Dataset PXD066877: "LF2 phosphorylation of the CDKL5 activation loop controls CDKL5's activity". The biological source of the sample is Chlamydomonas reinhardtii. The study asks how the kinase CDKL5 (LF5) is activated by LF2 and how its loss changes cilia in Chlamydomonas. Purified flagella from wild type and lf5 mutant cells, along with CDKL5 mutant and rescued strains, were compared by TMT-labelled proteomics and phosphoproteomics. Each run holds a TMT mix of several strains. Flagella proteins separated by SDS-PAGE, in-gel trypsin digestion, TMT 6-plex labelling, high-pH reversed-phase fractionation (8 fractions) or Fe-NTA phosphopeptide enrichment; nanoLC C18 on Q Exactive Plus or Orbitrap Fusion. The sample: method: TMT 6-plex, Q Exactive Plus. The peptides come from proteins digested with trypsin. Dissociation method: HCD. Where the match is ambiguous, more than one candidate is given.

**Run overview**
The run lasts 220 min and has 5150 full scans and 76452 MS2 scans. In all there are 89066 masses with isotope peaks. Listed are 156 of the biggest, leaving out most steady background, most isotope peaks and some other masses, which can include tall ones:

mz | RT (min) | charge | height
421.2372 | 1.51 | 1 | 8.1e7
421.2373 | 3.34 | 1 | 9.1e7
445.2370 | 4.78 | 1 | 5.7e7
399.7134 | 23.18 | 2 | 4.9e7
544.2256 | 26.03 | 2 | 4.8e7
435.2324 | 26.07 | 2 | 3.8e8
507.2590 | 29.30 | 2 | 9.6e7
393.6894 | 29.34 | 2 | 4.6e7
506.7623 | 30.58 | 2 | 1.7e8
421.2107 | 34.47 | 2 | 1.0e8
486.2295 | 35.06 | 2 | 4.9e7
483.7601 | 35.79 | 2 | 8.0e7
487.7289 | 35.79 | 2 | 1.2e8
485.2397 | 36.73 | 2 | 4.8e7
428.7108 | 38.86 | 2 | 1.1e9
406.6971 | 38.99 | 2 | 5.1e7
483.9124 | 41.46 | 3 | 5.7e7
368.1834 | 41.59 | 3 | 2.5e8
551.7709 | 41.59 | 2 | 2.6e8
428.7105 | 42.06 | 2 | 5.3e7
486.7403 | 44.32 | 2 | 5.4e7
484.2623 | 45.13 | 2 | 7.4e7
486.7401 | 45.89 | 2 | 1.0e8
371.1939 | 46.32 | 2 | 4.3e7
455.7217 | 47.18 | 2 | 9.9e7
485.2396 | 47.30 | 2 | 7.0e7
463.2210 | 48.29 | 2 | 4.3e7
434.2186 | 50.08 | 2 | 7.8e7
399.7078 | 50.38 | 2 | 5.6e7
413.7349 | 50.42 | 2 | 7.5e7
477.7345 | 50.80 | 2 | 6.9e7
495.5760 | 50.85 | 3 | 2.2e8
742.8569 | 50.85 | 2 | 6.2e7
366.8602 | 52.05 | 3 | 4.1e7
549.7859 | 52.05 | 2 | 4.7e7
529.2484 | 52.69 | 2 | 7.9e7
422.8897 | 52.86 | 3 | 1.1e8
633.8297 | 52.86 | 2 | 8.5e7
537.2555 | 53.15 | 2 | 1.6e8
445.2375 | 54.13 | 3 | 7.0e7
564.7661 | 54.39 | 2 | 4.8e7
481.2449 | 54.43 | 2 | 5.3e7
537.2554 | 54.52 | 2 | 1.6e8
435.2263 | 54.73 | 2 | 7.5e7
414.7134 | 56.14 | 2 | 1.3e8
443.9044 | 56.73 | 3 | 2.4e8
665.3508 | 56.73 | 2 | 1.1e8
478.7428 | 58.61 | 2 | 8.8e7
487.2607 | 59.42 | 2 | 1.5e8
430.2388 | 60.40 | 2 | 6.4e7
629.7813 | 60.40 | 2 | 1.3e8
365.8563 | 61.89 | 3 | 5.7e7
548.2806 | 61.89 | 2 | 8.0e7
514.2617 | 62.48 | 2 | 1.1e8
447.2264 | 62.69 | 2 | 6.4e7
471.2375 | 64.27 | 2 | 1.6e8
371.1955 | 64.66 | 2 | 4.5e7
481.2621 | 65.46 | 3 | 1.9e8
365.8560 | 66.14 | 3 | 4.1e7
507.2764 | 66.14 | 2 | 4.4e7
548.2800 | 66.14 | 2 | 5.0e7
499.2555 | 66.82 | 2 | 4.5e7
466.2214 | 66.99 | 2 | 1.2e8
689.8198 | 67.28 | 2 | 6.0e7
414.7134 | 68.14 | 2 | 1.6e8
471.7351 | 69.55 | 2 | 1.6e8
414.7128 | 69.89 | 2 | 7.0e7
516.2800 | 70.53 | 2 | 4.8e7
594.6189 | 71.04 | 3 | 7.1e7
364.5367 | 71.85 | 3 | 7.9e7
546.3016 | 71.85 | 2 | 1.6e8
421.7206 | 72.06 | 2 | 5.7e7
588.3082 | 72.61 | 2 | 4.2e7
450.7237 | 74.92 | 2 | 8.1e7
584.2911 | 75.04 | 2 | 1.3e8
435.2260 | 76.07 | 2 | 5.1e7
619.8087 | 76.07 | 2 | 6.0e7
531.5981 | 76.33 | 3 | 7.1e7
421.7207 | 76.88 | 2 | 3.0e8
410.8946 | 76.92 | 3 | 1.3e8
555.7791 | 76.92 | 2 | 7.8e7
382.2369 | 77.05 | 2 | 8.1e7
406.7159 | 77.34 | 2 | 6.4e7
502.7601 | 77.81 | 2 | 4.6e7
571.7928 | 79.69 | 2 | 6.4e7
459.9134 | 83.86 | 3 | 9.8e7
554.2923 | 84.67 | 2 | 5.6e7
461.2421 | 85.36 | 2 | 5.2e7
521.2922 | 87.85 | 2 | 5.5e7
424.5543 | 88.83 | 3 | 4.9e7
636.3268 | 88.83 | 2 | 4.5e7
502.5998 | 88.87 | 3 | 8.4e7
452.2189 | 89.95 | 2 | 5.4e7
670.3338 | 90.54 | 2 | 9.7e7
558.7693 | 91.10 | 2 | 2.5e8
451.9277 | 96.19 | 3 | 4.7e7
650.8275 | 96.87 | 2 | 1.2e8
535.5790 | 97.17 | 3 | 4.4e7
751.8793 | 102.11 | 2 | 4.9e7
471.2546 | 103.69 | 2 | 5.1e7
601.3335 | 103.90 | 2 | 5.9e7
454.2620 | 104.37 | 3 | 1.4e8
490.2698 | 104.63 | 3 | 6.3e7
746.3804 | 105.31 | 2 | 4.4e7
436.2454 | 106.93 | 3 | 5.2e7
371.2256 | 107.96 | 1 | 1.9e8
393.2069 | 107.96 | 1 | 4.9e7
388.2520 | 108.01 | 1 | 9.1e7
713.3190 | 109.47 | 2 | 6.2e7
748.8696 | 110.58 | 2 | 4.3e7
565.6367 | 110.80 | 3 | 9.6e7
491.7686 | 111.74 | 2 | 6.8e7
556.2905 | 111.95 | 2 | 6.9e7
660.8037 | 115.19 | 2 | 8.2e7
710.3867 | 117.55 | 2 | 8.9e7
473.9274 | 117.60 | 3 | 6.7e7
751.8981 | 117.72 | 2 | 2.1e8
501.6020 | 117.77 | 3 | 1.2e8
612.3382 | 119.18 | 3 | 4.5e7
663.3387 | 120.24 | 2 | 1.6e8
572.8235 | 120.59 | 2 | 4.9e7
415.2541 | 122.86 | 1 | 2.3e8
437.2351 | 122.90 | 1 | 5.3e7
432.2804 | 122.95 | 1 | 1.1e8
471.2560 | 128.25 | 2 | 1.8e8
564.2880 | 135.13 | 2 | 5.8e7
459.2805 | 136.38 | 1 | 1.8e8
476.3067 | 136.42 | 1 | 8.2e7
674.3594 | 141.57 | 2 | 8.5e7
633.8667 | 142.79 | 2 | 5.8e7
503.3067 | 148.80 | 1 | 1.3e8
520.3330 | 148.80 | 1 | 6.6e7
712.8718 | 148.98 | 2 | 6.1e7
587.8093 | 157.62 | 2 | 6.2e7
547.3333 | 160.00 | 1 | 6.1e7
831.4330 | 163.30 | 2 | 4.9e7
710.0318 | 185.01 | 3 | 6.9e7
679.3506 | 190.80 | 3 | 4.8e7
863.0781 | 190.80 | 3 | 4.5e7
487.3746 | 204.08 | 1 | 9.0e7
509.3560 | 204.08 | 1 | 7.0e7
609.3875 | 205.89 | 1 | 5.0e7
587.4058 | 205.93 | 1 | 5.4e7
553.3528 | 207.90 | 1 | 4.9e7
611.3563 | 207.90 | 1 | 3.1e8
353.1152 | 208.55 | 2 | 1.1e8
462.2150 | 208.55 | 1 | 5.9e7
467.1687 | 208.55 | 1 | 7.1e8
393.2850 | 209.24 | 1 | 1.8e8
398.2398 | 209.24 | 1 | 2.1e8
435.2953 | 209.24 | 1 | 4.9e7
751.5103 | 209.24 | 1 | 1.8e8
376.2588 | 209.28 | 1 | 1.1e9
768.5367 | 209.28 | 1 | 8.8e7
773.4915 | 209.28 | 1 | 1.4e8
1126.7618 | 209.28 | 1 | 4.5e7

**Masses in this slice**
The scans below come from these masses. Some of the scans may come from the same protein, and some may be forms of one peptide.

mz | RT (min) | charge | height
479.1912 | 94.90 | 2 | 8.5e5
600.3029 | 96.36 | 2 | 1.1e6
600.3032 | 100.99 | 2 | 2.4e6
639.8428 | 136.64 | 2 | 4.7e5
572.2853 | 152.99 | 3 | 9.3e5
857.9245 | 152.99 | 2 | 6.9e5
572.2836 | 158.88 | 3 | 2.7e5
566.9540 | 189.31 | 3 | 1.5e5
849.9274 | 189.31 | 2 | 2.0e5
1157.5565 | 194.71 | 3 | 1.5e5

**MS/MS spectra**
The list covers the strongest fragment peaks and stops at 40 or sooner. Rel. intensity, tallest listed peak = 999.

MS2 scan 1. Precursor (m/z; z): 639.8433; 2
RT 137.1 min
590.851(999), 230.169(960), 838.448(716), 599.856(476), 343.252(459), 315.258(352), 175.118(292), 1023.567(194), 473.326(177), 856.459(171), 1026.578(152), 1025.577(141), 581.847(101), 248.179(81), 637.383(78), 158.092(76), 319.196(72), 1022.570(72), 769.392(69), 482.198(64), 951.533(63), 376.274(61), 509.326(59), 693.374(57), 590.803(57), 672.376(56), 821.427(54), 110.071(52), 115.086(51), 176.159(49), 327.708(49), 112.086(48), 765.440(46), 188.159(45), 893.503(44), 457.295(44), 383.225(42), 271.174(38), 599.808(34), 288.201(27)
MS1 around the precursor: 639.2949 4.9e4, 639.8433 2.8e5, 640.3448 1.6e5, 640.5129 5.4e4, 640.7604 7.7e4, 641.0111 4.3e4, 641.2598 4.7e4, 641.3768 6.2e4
First choice: [+229.1629]-LPS[+79.9663]QQQLR - very strong
Labelled peaks:
175.118 y1
288.201 y2
672.376 y5
343.252 b1
158.092 y1-NH3
271.174 y2-NH3
838.448 y7-H3PO4
509.326 b3-H3PO4
637.383 b4-H3PO4
765.440 b5-H3PO4
893.503 b6-H3PO4
315.258 a1
590.851 parent-H3PO4(2+)
112.086 immonium R-NH3
230.169 whole tag

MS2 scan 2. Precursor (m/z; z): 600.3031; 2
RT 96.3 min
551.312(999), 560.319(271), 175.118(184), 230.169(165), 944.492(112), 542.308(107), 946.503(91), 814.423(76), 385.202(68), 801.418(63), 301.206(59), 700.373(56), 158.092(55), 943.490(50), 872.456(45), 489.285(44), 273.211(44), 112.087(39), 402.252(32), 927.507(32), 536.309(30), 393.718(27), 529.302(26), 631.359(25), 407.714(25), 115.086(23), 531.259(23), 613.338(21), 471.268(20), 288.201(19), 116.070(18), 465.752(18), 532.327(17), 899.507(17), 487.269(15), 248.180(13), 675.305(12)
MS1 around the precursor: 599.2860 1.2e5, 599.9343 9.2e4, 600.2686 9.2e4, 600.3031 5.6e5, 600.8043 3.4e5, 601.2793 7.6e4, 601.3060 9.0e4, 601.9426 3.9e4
First choice: [+229.1629]-ATSAAS[+79.9663]NLR - very strong
Labelled peaks:
175.118 y1
288.201 y2
301.206 b1
402.252 b2
489.285 b3
560.319 b4
631.359 b5
158.092 y1-NH3
613.338 y6-H3PO4
801.418 y8-H3PO4
542.308 b4-H2O
700.373 b6-H3PO4
814.423 b7-H3PO4
927.507 b8-H3PO4
273.211 a1
532.327 a4
551.312 parent-H3PO4(2+)
112.087 immonium R-NH3
230.169 whole tag

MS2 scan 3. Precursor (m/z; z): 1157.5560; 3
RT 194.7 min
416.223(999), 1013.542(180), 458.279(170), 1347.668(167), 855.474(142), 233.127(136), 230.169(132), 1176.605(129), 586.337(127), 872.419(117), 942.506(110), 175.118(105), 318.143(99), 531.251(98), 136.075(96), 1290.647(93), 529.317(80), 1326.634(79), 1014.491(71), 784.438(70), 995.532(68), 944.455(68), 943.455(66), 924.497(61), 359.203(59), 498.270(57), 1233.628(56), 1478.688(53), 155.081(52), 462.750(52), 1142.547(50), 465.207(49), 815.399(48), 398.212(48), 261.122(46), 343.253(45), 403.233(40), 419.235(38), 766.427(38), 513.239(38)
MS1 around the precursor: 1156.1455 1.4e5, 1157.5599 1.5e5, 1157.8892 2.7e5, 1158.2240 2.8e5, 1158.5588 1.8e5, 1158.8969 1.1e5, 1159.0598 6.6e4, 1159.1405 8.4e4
First choice: [+229.1629]-IDAGPTASAYGGGPYGIVT[+79.9663]SPSGAAAGGGGLN[+0.9840]GPSR - strong
Labelled peaks:
175.118 y1
359.203 y3
416.223 y4
531.251 y5
815.399 y9
872.419 y10
943.455 y11
1014.491 y12
1142.547 y14
1326.634 y16
343.253 b1
458.279 b2
529.317 b3
586.337 b4
784.438 b6
855.474 b7
942.506 b8
1013.542 b9
1176.605 b10
1233.628 b11
1290.647 b12
1347.668 b13
398.212 y4-H2O
513.239 y5-H2O
766.427 b6-H2O
924.497 b8-H2O
995.532 b9-H2O
155.081 int(GP)
233.127 int(PY-CO)
261.122 int(PY)
318.143 int(GPY)
136.075 immonium Y
230.169 whole tag
944.455 y11 M+1

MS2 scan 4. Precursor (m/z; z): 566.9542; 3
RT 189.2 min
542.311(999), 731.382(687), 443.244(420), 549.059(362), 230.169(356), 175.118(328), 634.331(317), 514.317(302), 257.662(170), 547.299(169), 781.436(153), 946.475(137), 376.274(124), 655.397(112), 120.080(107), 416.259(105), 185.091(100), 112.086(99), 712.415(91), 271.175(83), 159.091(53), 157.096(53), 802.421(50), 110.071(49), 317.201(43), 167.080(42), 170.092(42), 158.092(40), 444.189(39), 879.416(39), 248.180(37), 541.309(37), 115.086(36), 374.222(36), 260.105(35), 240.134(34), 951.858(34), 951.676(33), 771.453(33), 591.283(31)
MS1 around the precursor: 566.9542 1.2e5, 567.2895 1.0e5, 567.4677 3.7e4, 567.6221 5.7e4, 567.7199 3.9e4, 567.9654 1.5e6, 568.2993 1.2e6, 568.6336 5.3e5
First choice: [+229.1629]-SGS[+79.9663]VLGSAPSMGALR - very strong
Labelled peaks:
175.118 y1
416.259 y4
547.299 y5
634.331 y6
731.382 y7
802.421 y8
946.475 y10
317.201 b1
374.222 b2
158.092 y1-NH3
271.175 y2-NH3
443.244 b3-H3PO4
542.311 b4-H3PO4
655.397 b5-H3PO4
712.415 b6-H3PO4
879.416 b7-H2O
157.096 int(PS-CO)
167.080 int(PS-H2O)
185.091 int(PS)
260.105 int(MGA)
444.189 int(PSMGA)
112.086 immonium R-NH3
230.169 whole tag

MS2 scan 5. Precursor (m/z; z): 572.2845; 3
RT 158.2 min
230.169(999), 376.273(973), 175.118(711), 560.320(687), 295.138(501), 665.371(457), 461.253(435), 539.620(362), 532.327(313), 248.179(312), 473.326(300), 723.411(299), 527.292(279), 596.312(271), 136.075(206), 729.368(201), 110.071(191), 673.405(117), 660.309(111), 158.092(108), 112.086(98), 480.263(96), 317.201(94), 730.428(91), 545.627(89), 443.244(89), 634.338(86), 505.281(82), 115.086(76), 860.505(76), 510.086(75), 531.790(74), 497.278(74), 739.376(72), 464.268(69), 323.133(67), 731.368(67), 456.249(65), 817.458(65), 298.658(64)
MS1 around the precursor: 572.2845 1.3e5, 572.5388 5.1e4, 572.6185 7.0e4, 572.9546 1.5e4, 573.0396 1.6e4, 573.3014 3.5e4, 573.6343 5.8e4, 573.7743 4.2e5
First choice: [+229.1629]-SGSVLGSAPS[+79.9663]M[+15.9949]GALR - strong
Labelled peaks:
175.118 y1
317.201 b1
461.253 b3
560.320 b4
673.405 b5
730.428 b6
817.458 b7
158.092 y1-NH3
729.368 y7-H3PO4
443.244 b3-H2O
532.327 a4
539.620 parent-H3PO4(3+)
112.086 immonium R-NH3
230.169 whole tag

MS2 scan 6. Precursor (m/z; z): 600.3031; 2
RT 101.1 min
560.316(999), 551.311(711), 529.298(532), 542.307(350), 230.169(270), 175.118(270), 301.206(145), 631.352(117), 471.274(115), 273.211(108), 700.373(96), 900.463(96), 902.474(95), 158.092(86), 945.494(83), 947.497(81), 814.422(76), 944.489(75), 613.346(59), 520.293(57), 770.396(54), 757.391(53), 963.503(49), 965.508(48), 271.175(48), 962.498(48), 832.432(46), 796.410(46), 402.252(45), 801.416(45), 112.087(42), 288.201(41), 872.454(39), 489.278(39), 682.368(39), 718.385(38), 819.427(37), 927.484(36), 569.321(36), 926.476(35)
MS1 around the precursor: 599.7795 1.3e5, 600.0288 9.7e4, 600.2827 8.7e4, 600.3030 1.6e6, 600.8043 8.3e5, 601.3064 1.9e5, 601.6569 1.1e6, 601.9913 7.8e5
The same precursor as scan 2, but 5 min later. A modification may sit on another residue here, which would move the fragments between the two sites. Recurring here: scan 2's b1, b2, y1 and y2.
First choice: [+229.1629]-ATS[+79.9663]AASNLR - strong; or [+229.1629]-ATSAAS[+79.9663]NLR - very weak
The doubt is over which residue is modified.
Labelled peaks (best match):
175.118 y1
288.201 y2
489.278 y4
560.316 y5
631.352 y6
301.206 b1
402.252 b2
158.092 y1-NH3
271.175 y2-NH3
801.416 y8-H3PO4
471.274 b3-H3PO4
542.307 b4-H3PO4
613.346 b5-H3PO4
700.373 b6-H3PO4
814.422 b7-H3PO4
273.211 a1
551.311 parent-H3PO4(2+)
112.087 immonium R-NH3
230.169 whole tag

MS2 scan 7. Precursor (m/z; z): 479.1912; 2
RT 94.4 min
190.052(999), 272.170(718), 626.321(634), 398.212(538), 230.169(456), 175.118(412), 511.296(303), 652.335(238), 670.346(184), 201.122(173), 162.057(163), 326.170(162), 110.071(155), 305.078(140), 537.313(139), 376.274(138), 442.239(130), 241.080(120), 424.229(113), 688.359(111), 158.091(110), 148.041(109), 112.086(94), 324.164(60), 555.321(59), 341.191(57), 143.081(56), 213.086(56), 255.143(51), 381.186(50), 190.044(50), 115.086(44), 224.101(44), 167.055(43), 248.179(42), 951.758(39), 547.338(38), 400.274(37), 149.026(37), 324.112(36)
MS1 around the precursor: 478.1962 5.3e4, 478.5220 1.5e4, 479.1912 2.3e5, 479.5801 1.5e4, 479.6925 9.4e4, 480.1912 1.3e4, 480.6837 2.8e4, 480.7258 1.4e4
First choice: [+42.0106]-M[+15.9949]DITS[+79.9663]PR - strong
Labelled peaks:
175.118 y1
272.170 y2
190.052 b1
305.078 b2
158.091 y1-NH3
255.143 y2-NH3
341.191 y3-H3PO4
442.239 y4-H3PO4
555.321 y5-H3PO4
670.346 y6-H3PO4
241.080 b2-CH4SO
162.057 a1
112.086 immonium R-NH3

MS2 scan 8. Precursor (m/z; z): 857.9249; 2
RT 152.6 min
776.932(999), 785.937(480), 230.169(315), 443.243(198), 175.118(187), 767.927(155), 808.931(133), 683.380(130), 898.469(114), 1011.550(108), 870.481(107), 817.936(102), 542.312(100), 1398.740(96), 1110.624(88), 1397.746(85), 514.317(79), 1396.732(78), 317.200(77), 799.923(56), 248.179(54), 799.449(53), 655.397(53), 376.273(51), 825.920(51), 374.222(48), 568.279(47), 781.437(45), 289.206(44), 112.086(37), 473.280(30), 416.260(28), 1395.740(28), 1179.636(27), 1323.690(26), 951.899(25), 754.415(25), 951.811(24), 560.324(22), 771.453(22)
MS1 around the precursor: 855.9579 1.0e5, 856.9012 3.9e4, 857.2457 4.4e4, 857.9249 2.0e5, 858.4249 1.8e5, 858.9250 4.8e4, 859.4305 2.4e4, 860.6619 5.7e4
Compared with scan 4, this peptide measures about 15.99 Da heavier. Shared peaks include that scan's b1, b2, y1 and y4.
First choice: [+229.1629]-SGS[+79.9663]VLGSAPSM[+15.9949]GALR - strong; or [+229.1629]-SGSVLGS[+79.9663]APSM[+15.9949]GALR - very weak
The doubt is over which residue is modified.
Labelled peaks (best match):
175.118 y1
416.260 y4
317.200 b1
374.222 b2
683.380 y7-CH4SO
754.415 y8-CH4SO
898.469 y10-CH4SO
1110.624 y12-CH4SO
443.243 b3-H3PO4
542.312 b4-H3PO4
655.397 b5-H3PO4
799.449 b7-H3PO4
870.481 b8-H3PO4
289.206 a1
808.931 parent-H3PO4(2+)
825.920 parent-CH4SO(2+)
112.086 immonium R-NH3
230.169 whole tag

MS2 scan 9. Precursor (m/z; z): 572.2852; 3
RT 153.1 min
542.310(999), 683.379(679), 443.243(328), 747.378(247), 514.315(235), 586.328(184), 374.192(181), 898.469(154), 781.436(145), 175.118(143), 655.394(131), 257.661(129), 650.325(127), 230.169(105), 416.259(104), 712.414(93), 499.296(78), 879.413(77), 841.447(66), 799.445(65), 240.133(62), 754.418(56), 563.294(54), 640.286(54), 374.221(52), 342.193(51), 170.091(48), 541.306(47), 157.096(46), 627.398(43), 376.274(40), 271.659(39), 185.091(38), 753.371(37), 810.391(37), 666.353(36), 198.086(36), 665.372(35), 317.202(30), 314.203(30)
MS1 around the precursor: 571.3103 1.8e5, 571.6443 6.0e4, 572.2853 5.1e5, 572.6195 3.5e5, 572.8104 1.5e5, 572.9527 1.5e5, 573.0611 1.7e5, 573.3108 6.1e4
Same neutral mass as scan 8, at another charge. Recurring here: that scan's b1, b2, y1 and y4.
First choice: [+229.1629]-SGS[+79.9663]VLGSAPSM[+15.9949]GALR - very strong
Labelled peaks:
175.118 y1
416.259 y4
563.294 y5
650.325 y6
747.378 y7
374.192 y7(2+)
317.202 b1
374.221 b2
640.286 b4
753.371 b5
810.391 b6
499.296 y5-CH4SO
586.328 y6-CH4SO
683.379 y7-CH4SO
342.193 y7-CH4SO(2+)
754.418 y8-CH4SO
841.447 y9-CH4SO
898.469 y10-CH4SO
443.243 b3-H3PO4
542.310 b4-H3PO4
655.394 b5-H3PO4
712.414 b6-H3PO4
799.445 b7-H3PO4
879.413 b7-H2O
157.096 int(PS-CO)
185.091 int(PS)
230.169 whole tag

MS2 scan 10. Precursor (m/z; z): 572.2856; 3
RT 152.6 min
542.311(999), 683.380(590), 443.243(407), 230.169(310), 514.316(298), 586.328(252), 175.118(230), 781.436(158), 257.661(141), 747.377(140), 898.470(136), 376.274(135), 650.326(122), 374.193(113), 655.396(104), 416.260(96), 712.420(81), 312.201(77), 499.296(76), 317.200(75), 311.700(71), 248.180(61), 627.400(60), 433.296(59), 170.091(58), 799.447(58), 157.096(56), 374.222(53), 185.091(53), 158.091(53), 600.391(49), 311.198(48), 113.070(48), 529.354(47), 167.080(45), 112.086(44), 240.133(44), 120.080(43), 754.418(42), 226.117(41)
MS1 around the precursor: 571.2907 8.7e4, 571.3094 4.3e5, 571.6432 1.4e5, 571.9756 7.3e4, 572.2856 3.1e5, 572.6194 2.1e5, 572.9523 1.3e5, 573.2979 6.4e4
Same neutral mass as scan 8, in a different charge state and at about the same time. Recurring here: that scan's b1, b2, y1 and y4.
First choice: [+229.1629]-SGS[+79.9663]VLGSAPSM[+15.9949]GALR - very strong
Labelled peaks:
175.118 y1
416.260 y4
650.326 y6
747.377 y7
374.193 y7(2+)
317.200 b1
374.222 b2
158.091 y1-NH3
499.296 y5-CH4SO
586.328 y6-CH4SO
683.380 y7-CH4SO
754.418 y8-CH4SO
898.470 y10-CH4SO
443.243 b3-H3PO4
542.311 b4-H3PO4
655.396 b5-H3PO4
712.420 b6-H3PO4
799.447 b7-H3PO4
157.096 int(PS-CO)
167.080 int(PS-H2O)
185.091 int(PS)
112.086 immonium R-NH3
230.169 whole tag

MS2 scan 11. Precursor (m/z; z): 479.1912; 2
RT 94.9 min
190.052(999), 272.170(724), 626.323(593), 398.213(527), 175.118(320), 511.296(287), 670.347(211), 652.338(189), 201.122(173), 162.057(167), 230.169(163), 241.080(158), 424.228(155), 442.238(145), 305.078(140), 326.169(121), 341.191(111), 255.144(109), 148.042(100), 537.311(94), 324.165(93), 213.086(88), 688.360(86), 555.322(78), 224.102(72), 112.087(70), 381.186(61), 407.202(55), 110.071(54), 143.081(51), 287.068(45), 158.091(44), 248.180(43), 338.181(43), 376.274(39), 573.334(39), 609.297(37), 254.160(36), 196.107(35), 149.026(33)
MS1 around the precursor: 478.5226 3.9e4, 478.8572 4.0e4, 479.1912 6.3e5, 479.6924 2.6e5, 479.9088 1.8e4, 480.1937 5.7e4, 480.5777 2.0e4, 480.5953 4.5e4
Same precursor as scan 7. Shared peaks include that scan's b1, b2, y1 and y2.
First choice: [+42.0106]-M[+15.9949]DITS[+79.9663]PR - very strong
Labelled peaks:
175.118 y1
272.170 y2
190.052 b1
305.078 b2
158.091 y1-NH3
254.160 y2-H2O
255.144 y2-NH3
341.191 y3-H3PO4
442.238 y4-H3PO4
555.322 y5-H3PO4
670.347 y6-H3PO4
241.080 b2-CH4SO
287.068 b2-H2O
162.057 a1
112.087 immonium R-NH3

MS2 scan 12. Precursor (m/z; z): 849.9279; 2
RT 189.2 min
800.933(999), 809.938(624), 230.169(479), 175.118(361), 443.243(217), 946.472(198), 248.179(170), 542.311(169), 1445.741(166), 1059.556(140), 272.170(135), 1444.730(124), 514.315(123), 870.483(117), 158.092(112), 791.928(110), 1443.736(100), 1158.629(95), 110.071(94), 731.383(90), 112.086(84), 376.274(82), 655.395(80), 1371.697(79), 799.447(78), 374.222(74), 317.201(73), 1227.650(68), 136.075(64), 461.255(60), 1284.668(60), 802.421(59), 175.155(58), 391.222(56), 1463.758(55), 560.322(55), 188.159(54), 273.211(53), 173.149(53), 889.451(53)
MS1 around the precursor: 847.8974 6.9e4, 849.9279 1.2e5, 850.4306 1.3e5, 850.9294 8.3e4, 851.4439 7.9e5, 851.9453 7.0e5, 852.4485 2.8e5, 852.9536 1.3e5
The same neutral mass as scan 4, in a different charge state and at about the same time. Recurring here: scan 4's b1, b2, y1, y7, y8 and y10.
First choice: [+229.1629]-SGS[+79.9663]VLGSAPSMGALR - very strong
Labelled peaks:
175.118 y1
731.383 y7
802.421 y8
889.451 y9
946.472 y10
1059.556 y11
1158.629 y12
317.201 b1
374.222 b2
158.092 y1-NH3
1227.650 y13-H3PO4
1284.668 y14-H3PO4
443.243 b3-H3PO4
542.311 b4-H3PO4
655.395 b5-H3PO4
799.447 b7-H3PO4
870.483 b8-H3PO4
800.933 parent-H3PO4(2+)
112.086 immonium R-NH3
230.169 whole tag

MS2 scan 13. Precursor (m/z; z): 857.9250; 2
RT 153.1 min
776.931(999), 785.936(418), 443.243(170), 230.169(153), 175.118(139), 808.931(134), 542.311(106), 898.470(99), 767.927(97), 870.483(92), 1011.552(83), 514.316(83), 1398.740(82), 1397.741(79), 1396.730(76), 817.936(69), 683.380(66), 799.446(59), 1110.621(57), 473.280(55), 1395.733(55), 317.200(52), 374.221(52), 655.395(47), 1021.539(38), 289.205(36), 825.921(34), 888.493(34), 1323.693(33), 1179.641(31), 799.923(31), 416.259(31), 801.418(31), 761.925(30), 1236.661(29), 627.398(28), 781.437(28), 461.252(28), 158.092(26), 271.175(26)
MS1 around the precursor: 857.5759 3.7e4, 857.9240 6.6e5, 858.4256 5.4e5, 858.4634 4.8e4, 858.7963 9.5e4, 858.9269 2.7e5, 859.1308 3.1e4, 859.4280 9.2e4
The same precursor as scan 8. The peaks in common include that scan's b1, b2, y1 and y4.
First choice: [+229.1629]-SGS[+79.9663]VLGSAPSM[+15.9949]GALR - weak; or [+229.1629]-SGSVLGSAPS[+79.9663]M[+15.9949]GALR - very weak; or [+229.1629]-SGSVLGS[+79.9663]APSM[+15.9949]GALR - very weak
The doubt is over which residue is modified.
Labelled peaks (best match):
175.118 y1
416.259 y4
317.200 b1
374.221 b2
158.092 y1-NH3
271.175 y2-NH3
683.380 y7-CH4SO
898.470 y10-CH4SO
1011.552 y11-CH4SO
1110.621 y12-CH4SO
443.243 b3-H3PO4
542.311 b4-H3PO4
655.395 b5-H3PO4
799.446 b7-H3PO4
870.483 b8-H3PO4
289.205 a1
808.931 parent-H3PO4(2+)
825.921 parent-CH4SO(2+)
230.169 whole tag

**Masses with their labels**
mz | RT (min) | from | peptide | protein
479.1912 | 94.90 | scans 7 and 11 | [+42.0106]-M[+15.9949]DITS[+79.9663]PR | EF-hand domain-containing protein (A0A2K3DEV8)
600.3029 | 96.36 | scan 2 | [+229.1629]-ATSAAS[+79.9663]NLR | EF-hand domain-containing protein (A0A2K3DEV8)
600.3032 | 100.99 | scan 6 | [+229.1629]-ATS[+79.9663]AASNLR (site uncertain) | EF-hand domain-containing protein (A0A2K3DEV8)
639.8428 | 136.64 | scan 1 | [+229.1629]-LPS[+79.9663]QQQLR | EF-hand domain-containing protein (A0A2K3DEV8)
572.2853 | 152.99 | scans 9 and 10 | [+229.1629]-SGS[+79.9663]VLGSAPSM[+15.9949]GALR | EF-hand domain-containing protein (A0A2K3DEV8)
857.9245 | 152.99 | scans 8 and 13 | [+229.1629]-SGS[+79.9663]VLGSAPSM[+15.9949]GALR (site uncertain) | EF-hand domain-containing protein (A0A2K3DEV8)
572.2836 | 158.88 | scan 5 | [+229.1629]-SGSVLGSAPS[+79.9663]M[+15.9949]GALR | EF-hand domain-containing protein (A0A2K3DEV8)
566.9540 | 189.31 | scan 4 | [+229.1629]-SGS[+79.9663]VLGSAPSMGALR | EF-hand domain-containing protein (A0A2K3DEV8)
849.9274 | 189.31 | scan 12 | [+229.1629]-SGS[+79.9663]VLGSAPSMGALR | EF-hand domain-containing protein (A0A2K3DEV8)
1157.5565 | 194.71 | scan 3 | [+229.1629]-IDAGPTASAYGGGPYGIVT[+79.9663]SPSGAAAGGGGLN[+0.9840]GPSR | EF-hand domain-containing protein (A0A2K3DEV8)

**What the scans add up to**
- Scans 1, 2, 3, 4, 5, 6, 7, 8, 9, 10, 11, 12 and 13: 5 peptides of EF-hand domain-containing protein (CHLRE_09g399215v5, A0A2K3DEV8). These scans cover residues 1-7, 181-188, 893-943 and 946-954 of its 1356 residues.